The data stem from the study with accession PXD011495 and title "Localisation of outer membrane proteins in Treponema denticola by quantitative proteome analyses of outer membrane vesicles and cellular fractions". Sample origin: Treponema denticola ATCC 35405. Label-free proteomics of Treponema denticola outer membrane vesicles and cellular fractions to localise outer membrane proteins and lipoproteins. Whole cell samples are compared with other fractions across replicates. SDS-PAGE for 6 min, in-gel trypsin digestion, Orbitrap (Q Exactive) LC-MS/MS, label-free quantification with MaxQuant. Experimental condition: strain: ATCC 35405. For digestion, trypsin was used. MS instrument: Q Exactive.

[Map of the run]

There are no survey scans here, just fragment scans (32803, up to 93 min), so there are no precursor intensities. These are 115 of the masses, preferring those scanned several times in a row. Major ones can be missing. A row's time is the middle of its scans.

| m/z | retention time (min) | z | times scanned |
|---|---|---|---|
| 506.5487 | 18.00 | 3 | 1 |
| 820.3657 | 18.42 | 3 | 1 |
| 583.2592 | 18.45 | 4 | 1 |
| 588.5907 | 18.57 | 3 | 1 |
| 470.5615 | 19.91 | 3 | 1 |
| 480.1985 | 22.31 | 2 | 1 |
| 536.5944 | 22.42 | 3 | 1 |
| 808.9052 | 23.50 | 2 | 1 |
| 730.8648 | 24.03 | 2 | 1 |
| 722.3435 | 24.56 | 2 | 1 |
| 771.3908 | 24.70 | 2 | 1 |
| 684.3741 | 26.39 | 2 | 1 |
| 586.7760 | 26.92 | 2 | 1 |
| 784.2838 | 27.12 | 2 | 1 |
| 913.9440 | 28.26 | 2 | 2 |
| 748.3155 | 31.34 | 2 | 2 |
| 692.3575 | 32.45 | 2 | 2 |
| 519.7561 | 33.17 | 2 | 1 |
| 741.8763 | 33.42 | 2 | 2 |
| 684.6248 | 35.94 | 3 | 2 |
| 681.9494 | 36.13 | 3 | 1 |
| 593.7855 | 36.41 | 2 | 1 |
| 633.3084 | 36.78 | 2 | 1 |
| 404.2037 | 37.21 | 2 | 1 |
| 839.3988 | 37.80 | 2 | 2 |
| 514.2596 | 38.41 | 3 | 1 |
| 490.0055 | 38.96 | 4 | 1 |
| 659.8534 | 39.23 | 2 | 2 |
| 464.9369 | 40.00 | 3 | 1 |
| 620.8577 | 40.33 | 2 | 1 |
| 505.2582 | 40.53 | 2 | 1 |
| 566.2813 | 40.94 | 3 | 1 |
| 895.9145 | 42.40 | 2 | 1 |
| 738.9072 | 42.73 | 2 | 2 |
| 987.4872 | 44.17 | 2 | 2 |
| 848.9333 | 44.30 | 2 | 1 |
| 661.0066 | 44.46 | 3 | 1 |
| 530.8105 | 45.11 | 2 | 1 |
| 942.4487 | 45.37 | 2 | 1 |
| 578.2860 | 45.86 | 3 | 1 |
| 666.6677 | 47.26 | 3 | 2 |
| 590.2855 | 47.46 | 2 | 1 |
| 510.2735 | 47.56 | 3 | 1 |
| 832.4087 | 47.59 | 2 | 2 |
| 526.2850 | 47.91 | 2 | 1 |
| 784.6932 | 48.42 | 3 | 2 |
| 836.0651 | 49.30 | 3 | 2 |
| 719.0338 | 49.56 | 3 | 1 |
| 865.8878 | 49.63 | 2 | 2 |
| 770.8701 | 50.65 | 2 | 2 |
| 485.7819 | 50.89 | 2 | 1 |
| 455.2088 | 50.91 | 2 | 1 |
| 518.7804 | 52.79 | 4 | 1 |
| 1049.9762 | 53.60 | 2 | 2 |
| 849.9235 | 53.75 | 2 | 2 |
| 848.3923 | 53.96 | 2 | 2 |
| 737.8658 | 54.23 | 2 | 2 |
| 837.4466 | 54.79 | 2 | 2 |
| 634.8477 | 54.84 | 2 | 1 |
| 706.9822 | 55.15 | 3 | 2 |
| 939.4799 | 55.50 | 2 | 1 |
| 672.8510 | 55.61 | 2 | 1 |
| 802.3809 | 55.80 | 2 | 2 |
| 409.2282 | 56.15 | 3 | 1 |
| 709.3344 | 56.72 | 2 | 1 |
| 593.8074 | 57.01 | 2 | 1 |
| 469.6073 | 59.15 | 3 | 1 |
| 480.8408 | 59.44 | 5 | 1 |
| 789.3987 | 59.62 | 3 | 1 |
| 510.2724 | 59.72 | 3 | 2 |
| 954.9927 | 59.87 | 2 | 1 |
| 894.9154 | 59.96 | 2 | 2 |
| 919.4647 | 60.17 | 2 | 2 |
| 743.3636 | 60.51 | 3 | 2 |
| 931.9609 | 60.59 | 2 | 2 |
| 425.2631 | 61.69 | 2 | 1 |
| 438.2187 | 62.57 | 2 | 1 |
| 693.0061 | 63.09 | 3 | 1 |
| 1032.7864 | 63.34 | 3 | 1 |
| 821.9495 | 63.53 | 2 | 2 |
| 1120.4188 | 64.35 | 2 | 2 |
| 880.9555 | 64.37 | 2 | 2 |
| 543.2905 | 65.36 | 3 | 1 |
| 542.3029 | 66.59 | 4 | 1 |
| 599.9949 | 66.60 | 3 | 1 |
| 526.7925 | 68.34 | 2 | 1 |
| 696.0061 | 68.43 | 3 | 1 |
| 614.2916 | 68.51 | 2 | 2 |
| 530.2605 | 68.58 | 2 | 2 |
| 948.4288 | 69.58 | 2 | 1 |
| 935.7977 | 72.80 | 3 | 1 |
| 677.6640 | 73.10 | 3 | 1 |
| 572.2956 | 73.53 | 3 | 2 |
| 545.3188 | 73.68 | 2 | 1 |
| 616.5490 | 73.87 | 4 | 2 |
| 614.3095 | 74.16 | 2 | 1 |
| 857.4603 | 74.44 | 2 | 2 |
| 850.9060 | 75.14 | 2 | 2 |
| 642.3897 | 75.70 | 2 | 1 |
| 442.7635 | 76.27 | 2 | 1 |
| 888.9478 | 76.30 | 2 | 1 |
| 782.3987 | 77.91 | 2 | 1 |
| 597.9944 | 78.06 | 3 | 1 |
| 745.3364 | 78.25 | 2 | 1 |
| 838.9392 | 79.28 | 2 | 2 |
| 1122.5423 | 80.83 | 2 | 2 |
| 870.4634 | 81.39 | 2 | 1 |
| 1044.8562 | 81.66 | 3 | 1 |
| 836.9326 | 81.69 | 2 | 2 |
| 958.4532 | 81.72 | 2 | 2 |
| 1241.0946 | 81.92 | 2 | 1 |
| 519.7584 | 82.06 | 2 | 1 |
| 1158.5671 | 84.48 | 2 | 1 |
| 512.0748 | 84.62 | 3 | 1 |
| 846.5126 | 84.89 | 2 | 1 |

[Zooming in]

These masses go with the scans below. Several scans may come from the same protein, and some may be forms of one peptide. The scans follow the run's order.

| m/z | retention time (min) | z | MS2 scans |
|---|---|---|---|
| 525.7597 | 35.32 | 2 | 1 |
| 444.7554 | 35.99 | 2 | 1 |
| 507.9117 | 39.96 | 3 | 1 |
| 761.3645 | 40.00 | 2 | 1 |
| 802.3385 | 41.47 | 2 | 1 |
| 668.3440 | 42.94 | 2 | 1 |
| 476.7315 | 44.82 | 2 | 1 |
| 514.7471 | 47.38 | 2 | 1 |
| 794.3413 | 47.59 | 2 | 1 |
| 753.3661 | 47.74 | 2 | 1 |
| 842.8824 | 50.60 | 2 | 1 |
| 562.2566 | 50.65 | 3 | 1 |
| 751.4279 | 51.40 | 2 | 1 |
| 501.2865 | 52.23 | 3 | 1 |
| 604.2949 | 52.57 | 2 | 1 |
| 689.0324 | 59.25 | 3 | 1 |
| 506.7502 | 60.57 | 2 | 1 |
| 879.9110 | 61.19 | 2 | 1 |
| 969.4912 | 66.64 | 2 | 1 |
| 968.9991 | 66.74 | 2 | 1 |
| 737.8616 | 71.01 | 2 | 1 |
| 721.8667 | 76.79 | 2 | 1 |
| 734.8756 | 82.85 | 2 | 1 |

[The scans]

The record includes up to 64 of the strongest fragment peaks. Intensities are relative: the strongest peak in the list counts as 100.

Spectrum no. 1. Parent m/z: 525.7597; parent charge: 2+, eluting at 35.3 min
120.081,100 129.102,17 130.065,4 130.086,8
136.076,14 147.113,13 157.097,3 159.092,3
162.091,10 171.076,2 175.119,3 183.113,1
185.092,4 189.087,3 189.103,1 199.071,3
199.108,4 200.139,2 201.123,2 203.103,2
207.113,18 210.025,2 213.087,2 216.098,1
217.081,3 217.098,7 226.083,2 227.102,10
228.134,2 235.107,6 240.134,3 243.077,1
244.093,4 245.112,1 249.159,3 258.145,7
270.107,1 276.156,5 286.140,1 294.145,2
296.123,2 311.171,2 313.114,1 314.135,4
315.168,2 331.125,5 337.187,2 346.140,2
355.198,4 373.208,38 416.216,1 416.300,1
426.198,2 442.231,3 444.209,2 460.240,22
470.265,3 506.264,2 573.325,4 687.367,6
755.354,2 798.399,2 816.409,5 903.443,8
Sequence: FSENISPEK, 99%
From: Lipoprotein (TDE_2188, Q73KM9)
Assigned peaks: 120.081 is imm F | 129.102 is y_1-18 | 130.086 is y_1-17 | 147.113 is y_1 | 157.097 is internal SP-28 | 183.113 is internal IS-18 | 185.092 is internal SP | 189.087 is internal SE-28 | 199.071 is internal SE-18 | 199.108 is internal PE-28 | 200.139 is internal NI-28 | 201.123 is internal IS | 207.113 is a_2 | 216.098 is internal EN-28 | 217.081 is internal SE | 217.098 is b_2-18 | 226.083 is internal EN-18 | 227.102 is internal PE | 228.134 is internal NI | 235.107 is b_2 | 244.093 is internal EN | 258.145 is y_2-18 | 276.156 is y_2 | 296.123 is internal SPE-18 | 313.114 is internal SEN-18 | 314.135 is internal SPE | 315.168 is internal NIS | 331.125 is internal SEN | 346.140 is b_3-18 | 355.198 is y_3-18 | 373.208 is y_3 | 442.231 is y_4-18 | 444.209 is internal SENI | 460.240 is y_4 | 573.325 is y_5 | 687.367 is y_6 | 798.399 is y_7-18 | 816.409 is y_7 | 903.443 is y_8

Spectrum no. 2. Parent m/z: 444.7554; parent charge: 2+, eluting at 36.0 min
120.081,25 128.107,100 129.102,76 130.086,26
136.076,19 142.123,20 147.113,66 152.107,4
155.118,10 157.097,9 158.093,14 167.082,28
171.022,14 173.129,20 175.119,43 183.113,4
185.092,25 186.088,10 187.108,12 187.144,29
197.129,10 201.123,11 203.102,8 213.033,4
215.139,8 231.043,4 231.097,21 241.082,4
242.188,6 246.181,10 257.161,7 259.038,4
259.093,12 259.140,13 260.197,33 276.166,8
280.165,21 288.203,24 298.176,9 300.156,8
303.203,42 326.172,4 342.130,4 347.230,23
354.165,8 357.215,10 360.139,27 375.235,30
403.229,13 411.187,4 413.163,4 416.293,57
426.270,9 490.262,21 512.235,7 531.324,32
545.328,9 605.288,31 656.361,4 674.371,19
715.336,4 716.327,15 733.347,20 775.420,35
Sequence: ITEEIGVK, 99%
From: Lipoprotein (TDE_2188, Q73KM9)
Assigned peaks: 129.102 is y_1-18 | 130.086 is y_1-17 | 147.113 is y_1 | 187.144 is a_2 | 197.129 is b_2-18 | 215.139 is b_2 | 246.181 is y_2 | 300.156 is internal EIG | 303.203 is y_3 | 326.172 is b_3-18 | 342.130 is internal TEE-18 | 360.139 is internal TEE | 545.328 is y_5 | 656.361 is y_6-18 | 674.371 is y_6 | 775.420 is y_7

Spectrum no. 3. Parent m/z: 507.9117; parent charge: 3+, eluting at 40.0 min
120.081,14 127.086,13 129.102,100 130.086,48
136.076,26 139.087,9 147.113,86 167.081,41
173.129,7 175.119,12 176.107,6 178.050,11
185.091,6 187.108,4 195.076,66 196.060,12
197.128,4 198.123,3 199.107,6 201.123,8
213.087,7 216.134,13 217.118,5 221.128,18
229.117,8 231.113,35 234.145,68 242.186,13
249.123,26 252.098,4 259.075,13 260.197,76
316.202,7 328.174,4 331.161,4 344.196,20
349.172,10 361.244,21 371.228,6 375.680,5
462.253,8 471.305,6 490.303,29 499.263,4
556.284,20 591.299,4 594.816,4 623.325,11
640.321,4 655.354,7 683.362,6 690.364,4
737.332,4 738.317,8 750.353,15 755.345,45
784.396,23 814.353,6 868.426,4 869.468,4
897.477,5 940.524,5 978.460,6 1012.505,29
Sequence: EM(ox)GGGRLDVELDSK, 99%
From: Lipoprotein (TDE_2188, Q73KM9)
Assigned peaks: 129.102 is y_1-18 | 130.086 is y_1-17 | 147.113 is y_1 | 213.087 is b_2-64 | 216.134 is y_2-18 | 217.118 is y_2-17 | 234.145 is y_2 | 259.075 is b_2-18 | 328.174 is internal GGGR | 331.161 is y_3-18 | 349.172 is y_3 | 462.253 is y_4 | 591.299 is y_5 | 594.816 is y_11^2+ | 623.325 is y_12^2+ | 690.364 is y_6 | 814.353 is b_8-18

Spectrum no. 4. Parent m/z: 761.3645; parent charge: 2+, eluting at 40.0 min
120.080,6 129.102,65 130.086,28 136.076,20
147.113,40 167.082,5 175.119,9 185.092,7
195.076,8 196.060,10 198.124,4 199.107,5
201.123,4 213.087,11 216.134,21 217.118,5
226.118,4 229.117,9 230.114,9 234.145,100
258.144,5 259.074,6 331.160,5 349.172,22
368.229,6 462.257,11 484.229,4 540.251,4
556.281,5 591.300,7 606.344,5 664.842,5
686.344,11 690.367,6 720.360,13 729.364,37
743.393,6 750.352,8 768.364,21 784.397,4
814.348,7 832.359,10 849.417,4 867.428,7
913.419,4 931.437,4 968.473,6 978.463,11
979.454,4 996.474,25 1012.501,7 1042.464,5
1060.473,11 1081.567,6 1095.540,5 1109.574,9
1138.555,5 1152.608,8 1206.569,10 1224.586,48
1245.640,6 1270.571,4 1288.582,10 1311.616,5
The same neutral mass as scan 3, in a different charge state and at about the same time. Recurring here: that scan's y_1, y_2, y_3, y_4, y_5 and y_6.
Sequence: EM(ox)GGGRLDVELDSK, 99%
From: Lipoprotein (TDE_2188, Q73KM9)
Assigned peaks: 129.102 is y_1-18 | 130.086 is y_1-17 | 147.113 is y_1 | 213.087 is b_2-64 | 216.134 is y_2-18 | 217.118 is y_2-17 | 234.145 is y_2 | 259.074 is b_2-18 | 331.160 is y_3-18 | 349.172 is y_3 | 462.257 is y_4 | 540.251 is b_6-64 | 591.300 is y_5 | 690.367 is y_6 | 729.364 is precursor-64^2+ | 768.364 is b_8-64 | 814.348 is b_8-18 | 832.359 is b_8 | 867.428 is b_9-64 | 913.419 is b_9-18 | 931.437 is b_9 | 996.474 is b_10-64 | 1042.464 is b_10-18 | 1060.473 is b_10 | 1224.586 is b_12-64 | 1245.640 is y_12 | 1270.571 is b_12-18 | 1288.582 is b_12 | 1311.616 is b_13-64

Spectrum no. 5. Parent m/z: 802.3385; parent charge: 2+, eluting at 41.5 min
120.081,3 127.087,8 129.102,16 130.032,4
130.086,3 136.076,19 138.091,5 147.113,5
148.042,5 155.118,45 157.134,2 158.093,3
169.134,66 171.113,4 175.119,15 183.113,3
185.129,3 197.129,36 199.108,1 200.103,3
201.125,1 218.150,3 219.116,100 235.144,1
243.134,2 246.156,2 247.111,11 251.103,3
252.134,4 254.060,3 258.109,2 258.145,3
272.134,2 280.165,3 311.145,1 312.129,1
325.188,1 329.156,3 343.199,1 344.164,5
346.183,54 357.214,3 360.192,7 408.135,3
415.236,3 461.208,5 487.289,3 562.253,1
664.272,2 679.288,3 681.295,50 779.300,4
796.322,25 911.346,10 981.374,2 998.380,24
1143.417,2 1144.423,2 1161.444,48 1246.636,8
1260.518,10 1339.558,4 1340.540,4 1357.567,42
Sequence: M(ox)VPVYSDDGYDGNR, 99%
From: Lipoprotein (TDE_2188, Q73KM9)
Assigned peaks: 136.076 is imm Y | 158.093 is y_1-17 | 169.134 is internal VP-28 | 175.119 is y_1 | 183.113 is b_2-64 | 197.129 is internal VP | 219.116 is a_2 | 247.111 is b_2 | 251.103 is internal YS | 272.134 is y_2-17 | 280.165 is b_3-64 | 329.156 is y_3-17 | 344.164 is b_3 | 346.183 is y_3 | 360.192 is internal PVY | 461.208 is y_4 | 562.253 is internal PVYSD | 664.272 is y_6-17 | 679.288 is y_12^2+ | 681.295 is y_6 | 779.300 is y_7-17 | 796.322 is y_7 | 911.346 is y_8 | 998.380 is y_9 | 1144.423 is y_10-17 | 1161.444 is y_10 | 1260.518 is y_11 | 1339.558 is y_12-18 | 1340.540 is y_12-17 | 1357.567 is y_12

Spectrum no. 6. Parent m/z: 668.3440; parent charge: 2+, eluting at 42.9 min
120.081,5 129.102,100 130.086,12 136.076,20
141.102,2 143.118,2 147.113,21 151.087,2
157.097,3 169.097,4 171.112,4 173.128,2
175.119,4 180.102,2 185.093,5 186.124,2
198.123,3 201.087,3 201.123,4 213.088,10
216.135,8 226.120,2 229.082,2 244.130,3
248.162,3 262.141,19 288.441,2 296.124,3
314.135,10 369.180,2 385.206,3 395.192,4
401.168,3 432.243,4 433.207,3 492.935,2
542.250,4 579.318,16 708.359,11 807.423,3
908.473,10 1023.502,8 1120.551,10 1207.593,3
Sequence: KSPDTVEFGIDK, 99%
From: Lipoprotein (TDE_2188, Q73KM9)
Assigned peaks: 120.081 is imm F | 129.102 is y_1-18 | 130.086 is y_1-17 | 147.113 is y_1 | 198.123 is b_2-18 | 216.135 is b_2 | 244.130 is y_2-18 | 262.141 is y_2 | 296.124 is internal PDT-18 | 314.135 is internal PDT | 401.168 is internal SPDT | 432.243 is y_4 | 433.207 is internal VEFG | 542.250 is internal PDTVE | 579.318 is y_5 | 708.359 is y_6 | 807.423 is y_7 | 908.473 is y_8 | 1023.502 is y_9 | 1120.551 is y_10 | 1207.593 is y_11

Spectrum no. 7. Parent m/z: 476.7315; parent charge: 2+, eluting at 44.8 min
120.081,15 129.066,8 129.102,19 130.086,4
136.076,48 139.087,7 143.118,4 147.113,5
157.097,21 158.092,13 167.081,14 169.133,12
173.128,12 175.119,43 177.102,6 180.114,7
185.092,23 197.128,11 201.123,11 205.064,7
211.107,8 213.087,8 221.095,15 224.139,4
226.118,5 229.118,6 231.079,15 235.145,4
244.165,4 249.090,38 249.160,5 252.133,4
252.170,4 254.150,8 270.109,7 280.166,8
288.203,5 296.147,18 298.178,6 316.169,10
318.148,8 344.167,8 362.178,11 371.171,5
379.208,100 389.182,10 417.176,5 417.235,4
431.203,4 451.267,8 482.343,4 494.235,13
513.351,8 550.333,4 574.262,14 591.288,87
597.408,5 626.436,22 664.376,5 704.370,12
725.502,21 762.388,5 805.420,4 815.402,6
Sequence: M(ox)TIPDGFR, 99%
From: Lipoprotein (TDE_2188, Q73KM9)
Assigned peaks: 120.081 is imm F | 158.092 is y_1-17 | 175.119 is y_1 | 185.092 is b_2-64 | 213.087 is internal PD | 221.095 is a_2 | 231.079 is b_2-18 | 249.090 is b_2 | 270.109 is internal PDG | 296.147 is y_5^2+ | 298.178 is b_3-64 | 344.167 is b_3-18 | 362.178 is b_3 | 379.208 is y_3 | 417.176 is internal PDGF | 494.235 is y_4 | 591.288 is y_5 | 704.370 is y_6 | 805.420 is y_7
Further peaks fit a co-eluting peptide: KRYNEAVQSYNVYIR, charge 4, m/z 476.50; its peaks: 288.203 is y_2 | 451.267 is y_3 | 550.333 is y_4 | 664.376 is y_5 | 762.388 is b_6

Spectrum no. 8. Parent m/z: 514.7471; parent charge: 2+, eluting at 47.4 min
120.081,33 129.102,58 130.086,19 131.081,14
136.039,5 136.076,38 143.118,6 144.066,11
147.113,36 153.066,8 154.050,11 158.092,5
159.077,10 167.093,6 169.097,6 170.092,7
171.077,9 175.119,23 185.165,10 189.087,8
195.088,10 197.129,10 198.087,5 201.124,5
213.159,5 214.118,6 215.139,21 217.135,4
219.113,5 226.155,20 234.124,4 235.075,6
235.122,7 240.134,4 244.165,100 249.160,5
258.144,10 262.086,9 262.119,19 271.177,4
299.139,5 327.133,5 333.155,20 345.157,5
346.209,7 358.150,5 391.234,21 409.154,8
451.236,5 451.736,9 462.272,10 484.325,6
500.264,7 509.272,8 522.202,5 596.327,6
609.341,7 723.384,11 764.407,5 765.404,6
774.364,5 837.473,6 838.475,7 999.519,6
Sequence: ASM(ox)NFAFPK, 99%
From: Lipoprotein (TDE_2188, Q73KM9)
Assigned peaks: 120.081 is imm F | 129.102 is y_1-18 | 130.086 is y_1-17 | 131.081 is a_2 | 147.113 is y_1 | 159.077 is b_2 | 226.155 is y_2-18 | 244.165 is y_2 | 333.155 is internal NFA | 391.234 is y_3 | 409.154 is internal M(ox)NF | 462.272 is y_4 | 609.341 is y_5 | 723.384 is y_6

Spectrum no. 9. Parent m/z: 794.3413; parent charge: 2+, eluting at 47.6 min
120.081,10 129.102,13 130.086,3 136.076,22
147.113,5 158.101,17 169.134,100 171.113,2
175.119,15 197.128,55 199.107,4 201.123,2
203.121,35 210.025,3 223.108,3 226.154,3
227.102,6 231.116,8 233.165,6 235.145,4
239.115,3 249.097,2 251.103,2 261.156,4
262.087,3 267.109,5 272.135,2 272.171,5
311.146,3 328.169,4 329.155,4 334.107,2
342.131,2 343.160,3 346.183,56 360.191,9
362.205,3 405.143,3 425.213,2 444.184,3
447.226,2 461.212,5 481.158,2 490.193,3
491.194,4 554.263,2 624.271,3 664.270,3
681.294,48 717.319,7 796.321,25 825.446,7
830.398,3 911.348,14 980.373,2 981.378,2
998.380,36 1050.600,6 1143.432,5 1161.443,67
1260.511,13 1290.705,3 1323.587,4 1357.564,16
Compared with scan 5, this peptide measures about 15.99 Da lighter. Recurring here: that scan's y_4, y_6, y_7, y_8, y_9, y_10, y_11 and y_12. Shifted by that mass: that scan's b_2 to 231.116, b_3 to 328.169.
Sequence: MVPVYSDDGYDGNR, 99%
From: Lipoprotein (TDE_2188, Q73KM9)
Assigned peaks: 136.076 is imm Y | 169.134 is internal VP-28 | 175.119 is y_1 | 197.128 is internal VP | 203.121 is a_2 | 223.108 is internal YS-28 | 231.116 is b_2 | 251.103 is internal YS | 272.135 is y_2-17 | 328.169 is b_3 | 329.155 is y_3-17 | 346.183 is y_3 | 360.191 is internal PVY | 444.184 is y_4-17 | 447.226 is internal PVYS | 461.212 is y_4 | 481.158 is internal YSDD | 624.271 is y_5 | 664.270 is y_6-17 | 681.294 is y_6 | 796.321 is y_7 | 911.348 is y_8 | 980.373 is y_9-18 | 981.378 is y_9-18 M+1 | 998.380 is y_9 | 1143.432 is y_10-18 | 1161.443 is y_10 | 1260.511 is y_11 | 1357.564 is y_12

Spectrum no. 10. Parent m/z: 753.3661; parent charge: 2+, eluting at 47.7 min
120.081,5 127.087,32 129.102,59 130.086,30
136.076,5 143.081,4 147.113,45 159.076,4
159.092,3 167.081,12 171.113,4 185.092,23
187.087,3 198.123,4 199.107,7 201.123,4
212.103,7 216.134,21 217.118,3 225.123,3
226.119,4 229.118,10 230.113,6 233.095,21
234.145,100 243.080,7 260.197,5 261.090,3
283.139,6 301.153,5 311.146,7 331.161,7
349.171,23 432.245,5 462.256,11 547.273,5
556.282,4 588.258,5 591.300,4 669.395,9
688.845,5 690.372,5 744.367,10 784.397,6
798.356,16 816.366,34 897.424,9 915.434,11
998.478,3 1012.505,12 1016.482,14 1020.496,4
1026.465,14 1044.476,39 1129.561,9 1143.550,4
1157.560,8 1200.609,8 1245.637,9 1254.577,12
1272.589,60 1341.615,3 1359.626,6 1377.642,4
Compared with scan 3, the neutral mass is about 16.00 Da lighter. Recurring here: scan 3's y_1, y_2, y_3, y_4, y_5 and y_6.
Sequence: EMGGGRLDVELDSK, 99%
From: Lipoprotein (TDE_2188, Q73KM9)
Assigned peaks: 129.102 is y_1-18 | 130.086 is y_1-17 | 147.113 is y_1 | 201.123 is internal LD-28 | 216.134 is y_2-18 | 217.118 is y_2-17 | 229.118 is internal LD | 233.095 is a_2 | 234.145 is y_2 | 243.080 is b_2-18 | 261.090 is b_2 | 331.161 is y_3-18 | 349.171 is y_3 | 462.256 is y_4 | 588.258 is b_6 | 591.300 is y_5 | 688.845 is y_13^2+ | 690.372 is y_6 | 744.367 is precursor-18^2+ | 798.356 is b_8-18 | 816.366 is b_8 | 897.424 is b_9-18 | 915.434 is b_9 | 1016.482 is a_10 | 1026.465 is b_10-18 | 1044.476 is b_10 | 1129.561 is a_11 | 1157.560 is b_11 | 1245.637 is y_12 | 1254.577 is b_12-18 | 1272.589 is b_12 | 1341.615 is b_13-18 | 1359.626 is b_13

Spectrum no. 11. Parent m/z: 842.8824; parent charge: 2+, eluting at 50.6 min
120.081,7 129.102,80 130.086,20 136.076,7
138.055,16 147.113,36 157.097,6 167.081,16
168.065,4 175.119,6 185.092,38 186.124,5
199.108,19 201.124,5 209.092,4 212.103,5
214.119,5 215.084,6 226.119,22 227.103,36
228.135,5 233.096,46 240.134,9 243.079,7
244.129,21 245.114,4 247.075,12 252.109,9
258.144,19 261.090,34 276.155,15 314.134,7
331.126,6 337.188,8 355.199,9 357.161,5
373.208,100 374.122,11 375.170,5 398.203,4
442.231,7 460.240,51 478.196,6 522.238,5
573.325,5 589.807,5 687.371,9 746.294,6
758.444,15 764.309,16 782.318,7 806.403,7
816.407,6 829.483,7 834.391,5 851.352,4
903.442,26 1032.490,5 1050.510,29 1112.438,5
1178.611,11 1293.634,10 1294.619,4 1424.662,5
Against scan 1, the neutral mass is about 634.25 Da heavier. The peaks in common include that scan's y_1, y_2, y_3, y_4, y_5, y_6, y_7 and y_8.
Sequence: EMMDKFSENISPEK, 99%
From: Lipoprotein (TDE_2188, Q73KM9)
Assigned peaks: 120.081 is imm F | 129.102 is y_1-18 | 130.086 is y_1-17 | 147.113 is y_1 | 157.097 is internal SP-28 | 167.081 is internal SP-18 | 185.092 is internal SP | 199.108 is internal PE-28 | 201.124 is internal IS | 209.092 is internal PE-18 | 227.103 is internal PE | 228.135 is internal NI | 233.096 is a_2 | 243.079 is b_2-18 | 244.129 is internal DK | 247.075 is internal MD | 258.144 is y_2-18 | 261.090 is b_2 | 276.155 is y_2 | 314.134 is internal SPE | 331.126 is internal SEN | 355.199 is y_3-18 | 373.208 is y_3 | 374.122 is b_3-18 | 375.170 is internal MDK | 442.231 is y_4-18 | 460.240 is y_4 | 478.196 is internal FSEN | 522.238 is internal MDKF | 573.325 is y_5 | 589.807 is y_10^2+ | 687.371 is y_6 | 764.309 is b_6-18 | 782.318 is b_6 | 816.407 is y_7 | 903.442 is y_8 | 1050.510 is y_9 | 1112.438 is b_9 | 1178.611 is y_10 | 1293.634 is y_11 | 1424.662 is y_12

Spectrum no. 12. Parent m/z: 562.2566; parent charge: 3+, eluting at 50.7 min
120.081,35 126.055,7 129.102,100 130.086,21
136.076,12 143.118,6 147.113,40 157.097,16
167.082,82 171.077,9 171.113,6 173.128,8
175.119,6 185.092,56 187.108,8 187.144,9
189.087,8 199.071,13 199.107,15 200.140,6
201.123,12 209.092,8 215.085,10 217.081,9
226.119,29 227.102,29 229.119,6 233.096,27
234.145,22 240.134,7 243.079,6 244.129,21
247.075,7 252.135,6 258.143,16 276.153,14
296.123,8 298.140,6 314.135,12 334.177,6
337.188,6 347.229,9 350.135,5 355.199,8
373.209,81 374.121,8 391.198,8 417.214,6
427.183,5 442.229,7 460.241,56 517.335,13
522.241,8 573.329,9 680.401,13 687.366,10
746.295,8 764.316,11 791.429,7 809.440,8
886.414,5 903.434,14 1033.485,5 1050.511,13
The same neutral mass as scan 11, in a different charge state and at about the same time. Recurring here: that scan's y_1, y_2, y_3, y_4, y_5, y_6, y_8 and y_9.
Sequence: EMMDKFSENISPEK, 99%
From: Lipoprotein (TDE_2188, Q73KM9)
Assigned peaks: 120.081 is imm F | 129.102 is y_1-18 | 130.086 is y_1-17 | 147.113 is y_1 | 187.108 is y_3^2+ | 233.096 is a_2 | 243.079 is b_2-18 | 258.143 is y_2-18 | 276.153 is y_2 | 296.123 is internal SPE-18 | 314.135 is internal SPE | 355.199 is y_3-18 | 373.209 is y_3 | 374.121 is b_3-18 | 391.198 is internal DKF | 442.229 is y_4-18 | 460.241 is y_4 | 522.241 is internal MDKF | 573.329 is y_5 | 687.366 is y_6 | 764.316 is b_6-18 | 886.414 is y_8-17 | 903.434 is y_8 | 1033.485 is y_9-17 | 1050.511 is y_9
Further peaks fit a co-eluting peptide: ESVEYGLISK, charge 2, m/z 562.80; its peaks: 217.081 is b_2 | 234.145 is y_2 | 347.229 is y_3 | 517.335 is y_5 | 680.401 is y_6 | 809.440 is y_7

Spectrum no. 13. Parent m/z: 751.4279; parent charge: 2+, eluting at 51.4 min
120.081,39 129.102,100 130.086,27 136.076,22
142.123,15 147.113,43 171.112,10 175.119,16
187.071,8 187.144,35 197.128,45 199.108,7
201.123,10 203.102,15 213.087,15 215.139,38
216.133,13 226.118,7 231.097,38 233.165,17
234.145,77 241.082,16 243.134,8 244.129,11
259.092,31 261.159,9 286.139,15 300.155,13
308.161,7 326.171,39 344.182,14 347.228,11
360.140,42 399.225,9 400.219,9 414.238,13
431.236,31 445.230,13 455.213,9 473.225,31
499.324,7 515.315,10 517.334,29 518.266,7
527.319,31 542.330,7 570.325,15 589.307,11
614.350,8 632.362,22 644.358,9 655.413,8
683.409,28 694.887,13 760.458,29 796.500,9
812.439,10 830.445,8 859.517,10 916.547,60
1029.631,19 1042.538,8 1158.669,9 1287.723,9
Compared with scan 2, the neutral mass is about 613.35 Da heavier. Shared peaks include that scan's b_2 and y_1. Moved by the same mass: scan 2's y_2 to 859.517 (y_8 here), y_3 to 916.547 (y_9 here), y_5 to 1158.669 (y_11 here), y_6 to 1287.723 (y_12 here).
Sequence: ITEEIGVKDGLISK, 99%
From: Lipoprotein (TDE_2188, Q73KM9)
Assigned peaks: 129.102 is y_1-18 | 130.086 is y_1-17 | 147.113 is y_1 | 171.112 is internal IG | 187.144 is a_2 | 197.128 is b_2-18 | 201.123 is internal IS | 203.102 is internal TE-28 | 213.087 is internal TE-18 | 215.139 is b_2 | 216.133 is y_2-18 | 231.097 is internal TE | 234.145 is y_2 | 241.082 is internal EE-18 | 243.134 is internal EI | 244.129 is internal KD | 259.092 is internal EE | 286.139 is internal DGL | 300.155 is internal EIG | 326.171 is b_3-18 | 344.182 is b_3 | 347.228 is y_3 | 360.140 is internal TEE | 399.225 is internal EIGV | 400.219 is internal GVKD | 414.238 is internal KDGL | 445.230 is a_4 | 455.213 is b_4-18 | 473.225 is b_4 | 499.324 is y_5-18 | 515.315 is y_10^2+ | 517.334 is y_5 | 614.350 is y_6-18 | 632.362 is y_6 | 644.358 is y_12^2+ | 694.887 is y_13^2+ | 760.458 is y_7 | 859.517 is y_8 | 916.547 is y_9 | 1029.631 is y_10 | 1042.538 is b_10 | 1158.669 is y_11 | 1287.723 is y_12

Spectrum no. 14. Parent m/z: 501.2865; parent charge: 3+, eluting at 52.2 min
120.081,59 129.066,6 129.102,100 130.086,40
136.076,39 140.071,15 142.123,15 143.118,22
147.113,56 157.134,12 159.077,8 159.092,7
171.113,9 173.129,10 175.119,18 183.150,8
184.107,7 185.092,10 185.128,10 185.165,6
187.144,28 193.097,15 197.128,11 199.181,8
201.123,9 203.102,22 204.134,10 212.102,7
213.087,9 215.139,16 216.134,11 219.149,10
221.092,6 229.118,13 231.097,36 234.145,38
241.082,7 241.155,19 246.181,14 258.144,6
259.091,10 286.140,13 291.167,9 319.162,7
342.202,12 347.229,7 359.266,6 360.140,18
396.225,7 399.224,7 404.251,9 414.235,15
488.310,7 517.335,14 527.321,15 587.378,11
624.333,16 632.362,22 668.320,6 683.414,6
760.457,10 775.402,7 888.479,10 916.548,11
Same neutral mass as scan 13, at another charge. Recurring here: that scan's b_2, y_1, y_2, y_3, y_5, y_6, y_7 and y_9.
Sequence: ITEEIGVKDGLISK, 99%
From: Lipoprotein (TDE_2188, Q73KM9)
Assigned peaks: 129.102 is y_1-18 | 130.086 is y_1-17 | 147.113 is y_1 | 187.144 is a_2 | 197.128 is b_2-18 | 215.139 is b_2 | 216.134 is y_2-18 | 234.145 is y_2 | 286.140 is internal DGL | 347.229 is y_3 | 360.140 is internal TEE | 399.224 is internal EIGV | 414.235 is internal KDGL | 517.335 is y_5 | 632.362 is y_6 | 760.457 is y_7 | 916.548 is y_9

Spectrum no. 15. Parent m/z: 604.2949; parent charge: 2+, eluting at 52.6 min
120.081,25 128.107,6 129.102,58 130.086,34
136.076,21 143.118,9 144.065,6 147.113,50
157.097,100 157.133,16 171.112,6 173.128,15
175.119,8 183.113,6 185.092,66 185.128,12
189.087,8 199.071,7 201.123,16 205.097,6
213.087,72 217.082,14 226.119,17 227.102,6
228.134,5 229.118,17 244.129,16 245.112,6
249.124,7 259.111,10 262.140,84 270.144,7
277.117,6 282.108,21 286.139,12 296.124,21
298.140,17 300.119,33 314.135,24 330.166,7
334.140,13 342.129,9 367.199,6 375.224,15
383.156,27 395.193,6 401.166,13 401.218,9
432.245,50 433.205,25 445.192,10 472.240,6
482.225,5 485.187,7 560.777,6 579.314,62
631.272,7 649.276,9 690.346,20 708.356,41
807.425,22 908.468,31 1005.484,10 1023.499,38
Against scan 6, this peptide measures about 128.10 Da lighter. The peaks in common include that scan's y_1, y_2, y_4, y_5, y_6, y_7, y_8 and y_9.
Sequence: SPDTVEFGIDK, 99%
From: Lipoprotein (TDE_2188, Q73KM9)
Assigned peaks: 120.081 is imm F | 129.102 is y_1-18 | 130.086 is y_1-17 | 143.118 is internal GI-28 | 147.113 is y_1 | 157.097 is a_2 | 171.112 is internal GI | 173.128 is internal TV-28 | 183.113 is internal TV-18 | 185.092 is b_2 | 189.087 is internal DT-28 | 199.071 is internal DT-18 | 201.123 is internal TV | 205.097 is internal FG | 213.087 is internal PD | 217.082 is internal DT | 229.118 is internal VE | 244.129 is y_2-18 | 245.112 is y_2-17 | 249.124 is internal EF-28 | 262.140 is y_2 | 277.117 is internal EF | 282.108 is b_3-18 | 286.139 is internal GID | 296.124 is internal PDT-18 | 300.119 is b_3 | 314.135 is internal PDT | 330.166 is internal TVE | 334.140 is internal EFG | 375.224 is y_3 | 383.156 is b_4-18 | 401.166 is b_4 | 432.245 is y_4 | 433.205 is internal VEFG | 445.192 is internal DTVE | 482.225 is b_5-18 | 560.777 is y_10^2+ | 579.314 is y_5 | 690.346 is y_6-18 | 708.356 is y_6 | 807.425 is y_7 | 908.468 is y_8 | 1005.484 is y_9-18 | 1023.499 is y_9

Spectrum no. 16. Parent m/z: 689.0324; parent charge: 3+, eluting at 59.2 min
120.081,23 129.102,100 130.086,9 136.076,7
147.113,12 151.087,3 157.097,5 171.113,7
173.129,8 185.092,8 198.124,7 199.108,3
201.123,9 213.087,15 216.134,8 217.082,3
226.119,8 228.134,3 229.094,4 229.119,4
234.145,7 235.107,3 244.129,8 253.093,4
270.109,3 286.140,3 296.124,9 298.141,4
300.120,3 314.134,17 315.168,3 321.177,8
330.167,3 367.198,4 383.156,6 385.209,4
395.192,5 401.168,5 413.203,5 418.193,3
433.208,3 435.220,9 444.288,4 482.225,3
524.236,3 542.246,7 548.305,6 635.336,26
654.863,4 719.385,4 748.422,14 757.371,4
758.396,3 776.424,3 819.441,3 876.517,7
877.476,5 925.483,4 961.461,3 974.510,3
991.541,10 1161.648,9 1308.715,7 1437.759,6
Against scan 6, this peptide measures about 729.40 Da heavier. Recurring here: scan 6's b_2 and y_1. Shifted by that mass: scan 6's y_2 to 991.541 (y_9 here), y_4 to 1161.648 (y_11 here), y_5 to 1308.715 (y_12 here), y_6 to 1437.759 (y_13 here).
Sequence: KSPDTVEFGIDKISLNSSK, 99%
From: Lipoprotein (TDE_2188, Q73KM9)
Assigned peaks: 120.081 is imm F | 129.102 is y_1-18 | 130.086 is y_1-17 | 147.113 is y_1 | 157.097 is b_3^2+ | 171.113 is internal GI | 173.129 is internal TV-28 | 185.092 is internal SP | 198.124 is b_2-18 | 199.108 is b_2-17 | 201.123 is internal TV | 213.087 is internal PD | 216.134 is b_2 | 217.082 is internal DT | 228.134 is internal LN | 229.119 is internal VE | 234.145 is y_2 | 244.129 is internal DK | 286.140 is internal GID | 296.124 is internal PDT-18 | 300.120 is internal SPD | 314.134 is internal PDT | 315.168 is internal SLN | 321.177 is y_3 | 330.167 is internal TVE | 401.168 is internal SPDT | 413.203 is internal PDTV | 418.193 is y_4-17 | 433.208 is internal VEFG | 435.220 is y_4 | 542.246 is internal PDTVE | 548.305 is y_5 | 635.336 is y_6 | 654.863 is y_12^2+ | 719.385 is y_13^2+ | 748.422 is y_7 | 757.371 is b_7 | 819.441 is y_15^2+ | 876.517 is y_8 | 925.483 is y_17^2+ | 961.461 is b_9 | 974.510 is y_9-17 | 991.541 is y_9 | 1161.648 is y_11 | 1308.715 is y_12 | 1437.759 is y_13

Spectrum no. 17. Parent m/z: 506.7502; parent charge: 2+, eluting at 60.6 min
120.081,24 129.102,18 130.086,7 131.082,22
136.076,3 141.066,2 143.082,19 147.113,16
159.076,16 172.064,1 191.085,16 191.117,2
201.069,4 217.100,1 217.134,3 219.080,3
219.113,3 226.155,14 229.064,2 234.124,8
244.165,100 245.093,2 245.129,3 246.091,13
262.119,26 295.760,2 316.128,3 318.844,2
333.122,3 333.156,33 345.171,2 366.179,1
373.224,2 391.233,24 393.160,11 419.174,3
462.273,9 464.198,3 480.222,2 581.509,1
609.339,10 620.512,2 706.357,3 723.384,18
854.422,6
Relative to scan 8, this peptide measures about 15.99 Da lighter. Recurring here: that scan's b_2, y_1, y_2, y_3, y_4, y_5 and y_6.
Sequence: ASMNFAFPK, 99%
From: Lipoprotein (TDE_2188, Q73KM9)
Assigned peaks: 120.081 is imm F | 129.102 is y_1-18 | 130.086 is y_1-17 | 131.082 is a_2 | 141.066 is b_2-18 | 147.113 is y_1 | 159.076 is b_2 | 191.085 is internal SM-28 | 191.117 is internal FA-28 | 201.069 is internal SM-18 | 217.134 is internal FP-28 | 219.080 is internal SM | 219.113 is internal FA | 226.155 is y_2-18 | 244.165 is y_2 | 245.129 is internal FP | 246.091 is internal MN | 262.119 is a_3 | 333.122 is internal SMN | 333.156 is internal NFA | 366.179 is internal FAF | 373.224 is y_3-18 | 391.233 is y_3 | 393.160 is internal MNF | 462.273 is y_4 | 464.198 is internal MNFA | 480.222 is internal NFAF | 609.339 is y_5 | 706.357 is y_6-17 | 723.384 is y_6 | 854.422 is y_7

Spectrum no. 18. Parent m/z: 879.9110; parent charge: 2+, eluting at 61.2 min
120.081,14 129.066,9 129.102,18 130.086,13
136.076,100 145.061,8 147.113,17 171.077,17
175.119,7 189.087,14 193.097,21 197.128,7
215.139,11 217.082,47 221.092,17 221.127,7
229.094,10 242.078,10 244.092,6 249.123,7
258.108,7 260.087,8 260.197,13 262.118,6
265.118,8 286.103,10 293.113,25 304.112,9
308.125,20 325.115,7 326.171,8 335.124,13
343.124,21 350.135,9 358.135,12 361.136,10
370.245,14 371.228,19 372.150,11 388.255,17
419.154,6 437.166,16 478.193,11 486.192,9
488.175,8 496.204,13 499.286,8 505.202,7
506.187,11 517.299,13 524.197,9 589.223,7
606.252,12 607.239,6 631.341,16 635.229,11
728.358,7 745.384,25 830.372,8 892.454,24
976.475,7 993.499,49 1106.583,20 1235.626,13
Sequence: TDSGYEITFNNEQLK, 99%
From: Lipoprotein (TDE_2188, Q73KM9)
Assigned peaks: 120.081 is imm F | 129.102 is y_1-18 | 130.086 is y_1-17 | 136.076 is imm Y | 145.061 is internal SG | 147.113 is y_1 | 189.087 is a_2 | 193.097 is internal GY-28 | 197.128 is internal IT-18 | 215.139 is internal IT | 217.082 is b_2 | 221.092 is internal GY | 221.127 is internal TF-28 | 229.094 is internal NN | 242.078 is internal DSG-18 | 244.092 is internal NE | 249.123 is internal TF | 258.108 is internal EQ | 260.087 is internal DSG | 260.197 is y_2 | 262.118 is internal FN | 265.118 is internal YE-28 | 286.103 is b_3-18 | 293.113 is internal YE | 304.112 is b_3 | 308.125 is internal SGY | 343.124 is b_4-18 | 350.135 is internal GYE | 358.135 is internal NNE | 361.136 is b_4 | 370.245 is y_3-18 | 371.228 is y_3-17 | 372.150 is internal NEQ | 388.255 is y_3 | 437.166 is internal SGYE | 486.192 is internal NNEQ | 496.204 is a_5 | 499.286 is y_4-18 | 505.202 is internal FNNE | 506.187 is b_5-18 | 517.299 is y_4 | 524.197 is b_5 | 631.341 is y_5 | 635.229 is b_6-18 | 728.358 is y_12^2+ | 745.384 is y_6 | 892.454 is y_7 | 976.475 is y_8-17 | 993.499 is y_8 | 1106.583 is y_9 | 1235.626 is y_10

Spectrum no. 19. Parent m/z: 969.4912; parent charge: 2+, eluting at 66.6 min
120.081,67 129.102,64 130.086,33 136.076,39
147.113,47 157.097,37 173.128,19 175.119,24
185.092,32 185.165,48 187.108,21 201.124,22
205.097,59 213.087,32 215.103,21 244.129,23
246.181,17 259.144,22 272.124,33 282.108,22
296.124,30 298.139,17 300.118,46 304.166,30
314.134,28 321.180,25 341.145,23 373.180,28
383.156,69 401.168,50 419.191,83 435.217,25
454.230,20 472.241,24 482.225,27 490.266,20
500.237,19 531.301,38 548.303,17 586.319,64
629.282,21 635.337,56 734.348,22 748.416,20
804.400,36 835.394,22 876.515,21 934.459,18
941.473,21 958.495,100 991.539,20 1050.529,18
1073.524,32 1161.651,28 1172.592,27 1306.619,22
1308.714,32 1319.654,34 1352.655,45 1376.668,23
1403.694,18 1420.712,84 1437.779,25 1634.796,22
Sequence: SPDTVEFGIDKISLNSSK at M+1, 90%
From: Lipoprotein (TDE_2188, Q73KM9)
Assigned peaks: 120.081 is imm F | 129.102 is y_1-18 | 130.086 is y_1-17 | 147.113 is y_1 | 157.097 is a_2 | 173.128 is internal TV-28 | 185.092 is b_2 | 201.124 is internal TV | 205.097 is internal FG | 213.087 is internal PD | 244.129 is internal DK | 272.124 is a_3 | 282.108 is b_3-18 | 296.124 is internal PDT-18 | 300.118 is b_3 | 314.134 is internal PDT | 321.180 is y_3 | 383.156 is b_4-18 | 401.168 is b_4 | 435.217 is y_4 | 472.241 is a_5 | 482.225 is b_5-18 | 500.237 is b_5 | 548.303 is y_5 | 629.282 is b_6 | 635.337 is y_6 | 748.416 is y_7 | 876.515 is y_8 | 991.539 is y_9 | 1161.651 is y_11 | 1308.714 is y_12 | 1420.712 is y_13-17 | 1437.779 is y_13

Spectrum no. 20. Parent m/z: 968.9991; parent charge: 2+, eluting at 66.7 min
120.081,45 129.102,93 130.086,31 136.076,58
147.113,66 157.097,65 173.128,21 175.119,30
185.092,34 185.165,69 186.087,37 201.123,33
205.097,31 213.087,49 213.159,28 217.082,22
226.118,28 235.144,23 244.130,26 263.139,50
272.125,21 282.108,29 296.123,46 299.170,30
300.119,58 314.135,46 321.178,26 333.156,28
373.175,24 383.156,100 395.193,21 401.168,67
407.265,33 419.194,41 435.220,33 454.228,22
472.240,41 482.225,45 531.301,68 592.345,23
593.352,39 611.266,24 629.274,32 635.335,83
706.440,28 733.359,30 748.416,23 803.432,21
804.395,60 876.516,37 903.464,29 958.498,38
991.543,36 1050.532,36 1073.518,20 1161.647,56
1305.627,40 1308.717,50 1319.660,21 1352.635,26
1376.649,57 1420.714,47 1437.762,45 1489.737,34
Against scan 16, the neutral mass is about 128.09 Da lighter. Recurring here: that scan's y_4, y_6, y_7, y_8, y_9, y_11, y_12 and y_13. Shifted by that mass: scan 16's b_7 to 629.274 (b_6 here).
Sequence: SPDTVEFGIDKISLNSSK, 99%
From: Lipoprotein (TDE_2188, Q73KM9)
Assigned peaks: 120.081 is imm F | 129.102 is y_1-18 | 130.086 is y_1-17 | 147.113 is y_1 | 157.097 is a_2 | 173.128 is internal TV-28 | 185.092 is b_2 | 201.123 is internal TV | 205.097 is internal FG | 213.087 is internal PD | 217.082 is internal DT | 244.130 is internal DK | 272.125 is a_3 | 282.108 is b_3-18 | 296.123 is internal PDT-18 | 300.119 is b_3 | 314.135 is internal PDT | 321.178 is y_3 | 373.175 is a_4 | 383.156 is b_4-18 | 401.168 is b_4 | 435.220 is y_4 | 482.225 is b_5-18 | 611.266 is b_6-18 | 629.274 is b_6 | 635.335 is y_6 | 748.416 is y_7 | 876.516 is y_8 | 991.543 is y_9 | 1161.647 is y_11 | 1308.717 is y_12 | 1437.762 is y_13

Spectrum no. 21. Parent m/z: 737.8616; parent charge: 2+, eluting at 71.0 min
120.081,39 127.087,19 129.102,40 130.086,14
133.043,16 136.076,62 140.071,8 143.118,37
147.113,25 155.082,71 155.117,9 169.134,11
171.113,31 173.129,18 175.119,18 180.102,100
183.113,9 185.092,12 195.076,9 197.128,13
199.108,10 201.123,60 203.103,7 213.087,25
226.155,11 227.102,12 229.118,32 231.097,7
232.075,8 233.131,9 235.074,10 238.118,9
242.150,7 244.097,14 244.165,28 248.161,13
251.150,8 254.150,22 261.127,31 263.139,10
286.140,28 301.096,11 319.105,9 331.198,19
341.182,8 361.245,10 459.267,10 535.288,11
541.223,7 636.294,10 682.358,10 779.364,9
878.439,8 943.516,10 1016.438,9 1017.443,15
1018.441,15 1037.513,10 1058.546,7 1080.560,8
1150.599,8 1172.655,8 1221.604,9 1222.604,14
Sequence: LM(ox)LSM(ox)YEDVLTK, 90%
From: Lipoprotein (TDE_2188, Q73KM9)
Assigned peaks: 129.102 is y_1-18 | 130.086 is y_1-17 | 136.076 is imm Y | 147.113 is y_1 | 197.128 is b_2-64 | 233.131 is a_2 | 248.161 is y_2 | 261.127 is b_2 | 361.245 is y_3 | 1037.513 is y_9-64 | 1150.599 is y_10-64

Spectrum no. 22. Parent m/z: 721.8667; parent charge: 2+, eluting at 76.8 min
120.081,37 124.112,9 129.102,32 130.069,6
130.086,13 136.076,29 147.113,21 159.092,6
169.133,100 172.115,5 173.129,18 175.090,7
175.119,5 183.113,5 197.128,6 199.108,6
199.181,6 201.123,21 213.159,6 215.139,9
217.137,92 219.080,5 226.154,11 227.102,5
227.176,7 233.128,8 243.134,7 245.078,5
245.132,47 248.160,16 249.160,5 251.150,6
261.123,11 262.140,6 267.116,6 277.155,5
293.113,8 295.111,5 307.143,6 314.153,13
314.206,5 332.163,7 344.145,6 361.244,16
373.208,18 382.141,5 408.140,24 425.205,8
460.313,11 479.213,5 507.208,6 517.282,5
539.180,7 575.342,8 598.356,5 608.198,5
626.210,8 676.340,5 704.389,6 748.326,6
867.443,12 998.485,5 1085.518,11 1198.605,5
Compared with scan 21, this peptide measures about 31.99 Da lighter. The peaks in common include scan 21's y_1, y_2 and y_3.
Sequence: LMLSMYEDVLTK, 99%
From: Lipoprotein (TDE_2188, Q73KM9)
Assigned peaks: 129.102 is y_1-18 | 130.086 is y_1-17 | 136.076 is imm Y | 147.113 is y_1 | 217.137 is a_2 | 245.132 is b_2 | 248.160 is y_2 | 314.153 is internal MLS-18 | 314.206 is internal VLT | 332.163 is internal MLS | 344.145 is internal EDV | 361.244 is y_3 | 382.141 is internal SMY | 408.140 is internal YED | 460.313 is y_4 | 507.208 is internal YEDV | 539.180 is internal MYED | 575.342 is y_5 | 704.389 is y_6 | 867.443 is y_7 | 998.485 is y_8 | 1085.518 is y_9 | 1198.605 is y_10

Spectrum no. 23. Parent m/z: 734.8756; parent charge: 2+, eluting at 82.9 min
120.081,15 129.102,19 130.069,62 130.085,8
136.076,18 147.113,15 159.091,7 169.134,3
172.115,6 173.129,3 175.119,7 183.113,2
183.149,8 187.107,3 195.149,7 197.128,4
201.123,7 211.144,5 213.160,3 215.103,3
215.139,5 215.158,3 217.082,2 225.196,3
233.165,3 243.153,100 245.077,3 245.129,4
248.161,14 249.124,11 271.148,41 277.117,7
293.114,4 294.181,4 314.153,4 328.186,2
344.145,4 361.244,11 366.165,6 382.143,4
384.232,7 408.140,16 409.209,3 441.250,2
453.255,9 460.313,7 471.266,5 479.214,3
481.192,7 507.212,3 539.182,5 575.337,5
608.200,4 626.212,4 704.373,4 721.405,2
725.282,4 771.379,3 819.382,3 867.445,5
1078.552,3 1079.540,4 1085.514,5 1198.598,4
Compared with scan 22, this peptide measures about 26.02 Da heavier. Shared peaks include that scan's y_2, y_3, y_4, y_5, y_6, y_7, y_9 and y_10. Moved by the same mass: that scan's b_2 to 271.148.
Sequence: (+26)-LMLSMYEDVLTK, 85%
From: Lipoprotein (TDE_2188, Q73KM9)
Assigned peaks: 129.102 is y_1-18 | 130.085 is y_1-17 | 136.076 is imm Y | 147.113 is y_1 | 173.129 is internal LS-28 | 183.113 is internal LS-18 | 187.107 is internal DV-28 | 197.128 is internal LT-18 | 201.123 is internal LS | 213.160 is internal VL | 215.103 is internal DV | 215.139 is internal LT | 217.082 is internal ED-28 | 243.153 is a_2 | 245.077 is internal ED | 245.129 is internal ML | 248.161 is y_2 | 271.148 is b_2 | 293.114 is internal YE | 328.186 is internal DVL | 344.145 is internal EDV | 361.244 is y_3 | 382.143 is internal SMY | 384.232 is b_3 | 408.140 is internal YED | 453.255 is b_4-18 | 460.313 is y_4 | 471.266 is b_4 | 507.212 is internal YEDV | 539.182 is internal MYED | 575.337 is y_5 | 704.373 is y_6 | 867.445 is y_7 | 1085.514 is y_9 | 1198.598 is y_10

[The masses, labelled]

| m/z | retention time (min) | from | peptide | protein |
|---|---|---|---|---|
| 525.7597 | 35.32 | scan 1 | FSENISPEK | Lipoprotein (Q73KM9) |
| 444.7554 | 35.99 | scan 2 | ITEEIGVK | Lipoprotein (Q73KM9) |
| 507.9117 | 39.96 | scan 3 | EM(ox)GGGRLDVELDSK | Lipoprotein (Q73KM9) |
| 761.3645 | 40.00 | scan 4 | EM(ox)GGGRLDVELDSK | Lipoprotein (Q73KM9) |
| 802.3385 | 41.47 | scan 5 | M(ox)VPVYSDDGYDGNR | Lipoprotein (Q73KM9) |
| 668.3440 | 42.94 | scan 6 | KSPDTVEFGIDK | Lipoprotein (Q73KM9) |
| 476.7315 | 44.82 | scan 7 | M(ox)TIPDGFR | Lipoprotein (Q73KM9) |
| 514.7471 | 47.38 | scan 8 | ASM(ox)NFAFPK | Lipoprotein (Q73KM9) |
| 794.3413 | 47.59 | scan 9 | MVPVYSDDGYDGNR | Lipoprotein (Q73KM9) |
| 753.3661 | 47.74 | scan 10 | EMGGGRLDVELDSK | Lipoprotein (Q73KM9) |
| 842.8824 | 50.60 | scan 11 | EMMDKFSENISPEK | Lipoprotein (Q73KM9) |
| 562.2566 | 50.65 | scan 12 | EMMDKFSENISPEK | Lipoprotein (Q73KM9) |
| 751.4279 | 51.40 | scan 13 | ITEEIGVKDGLISK | Lipoprotein (Q73KM9) |
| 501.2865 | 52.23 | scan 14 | ITEEIGVKDGLISK | Lipoprotein (Q73KM9) |
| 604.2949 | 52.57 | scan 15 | SPDTVEFGIDK | Lipoprotein (Q73KM9) |
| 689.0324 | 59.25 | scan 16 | KSPDTVEFGIDKISLNSSK | Lipoprotein (Q73KM9) |
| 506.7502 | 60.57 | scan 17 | ASMNFAFPK | Lipoprotein (Q73KM9) |
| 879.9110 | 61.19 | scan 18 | TDSGYEITFNNEQLK | Lipoprotein (Q73KM9) |
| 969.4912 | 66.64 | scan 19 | SPDTVEFGIDKISLNSSK at M+1 | Lipoprotein (Q73KM9) |
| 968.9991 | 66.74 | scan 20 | SPDTVEFGIDKISLNSSK | Lipoprotein (Q73KM9) |
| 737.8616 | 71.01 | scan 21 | LM(ox)LSM(ox)YEDVLTK | Lipoprotein (Q73KM9) |
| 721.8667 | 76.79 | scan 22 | LMLSMYEDVLTK | Lipoprotein (Q73KM9) |
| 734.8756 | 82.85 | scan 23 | (+26)-LMLSMYEDVLTK | Lipoprotein (Q73KM9) |

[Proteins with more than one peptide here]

- Scans 1, 2, 3, 4, 5, 6, 7, 8, 9, 10, 11, 12, 13, 14, 15, 16, 17, 18, 19, 20, 21, 22 and 23: 14 peptides of Lipoprotein (TDE_2188, Q73KM9). These scans cover residues 220-234, 252-299, 398-420 and 435-467 of its 515 residues.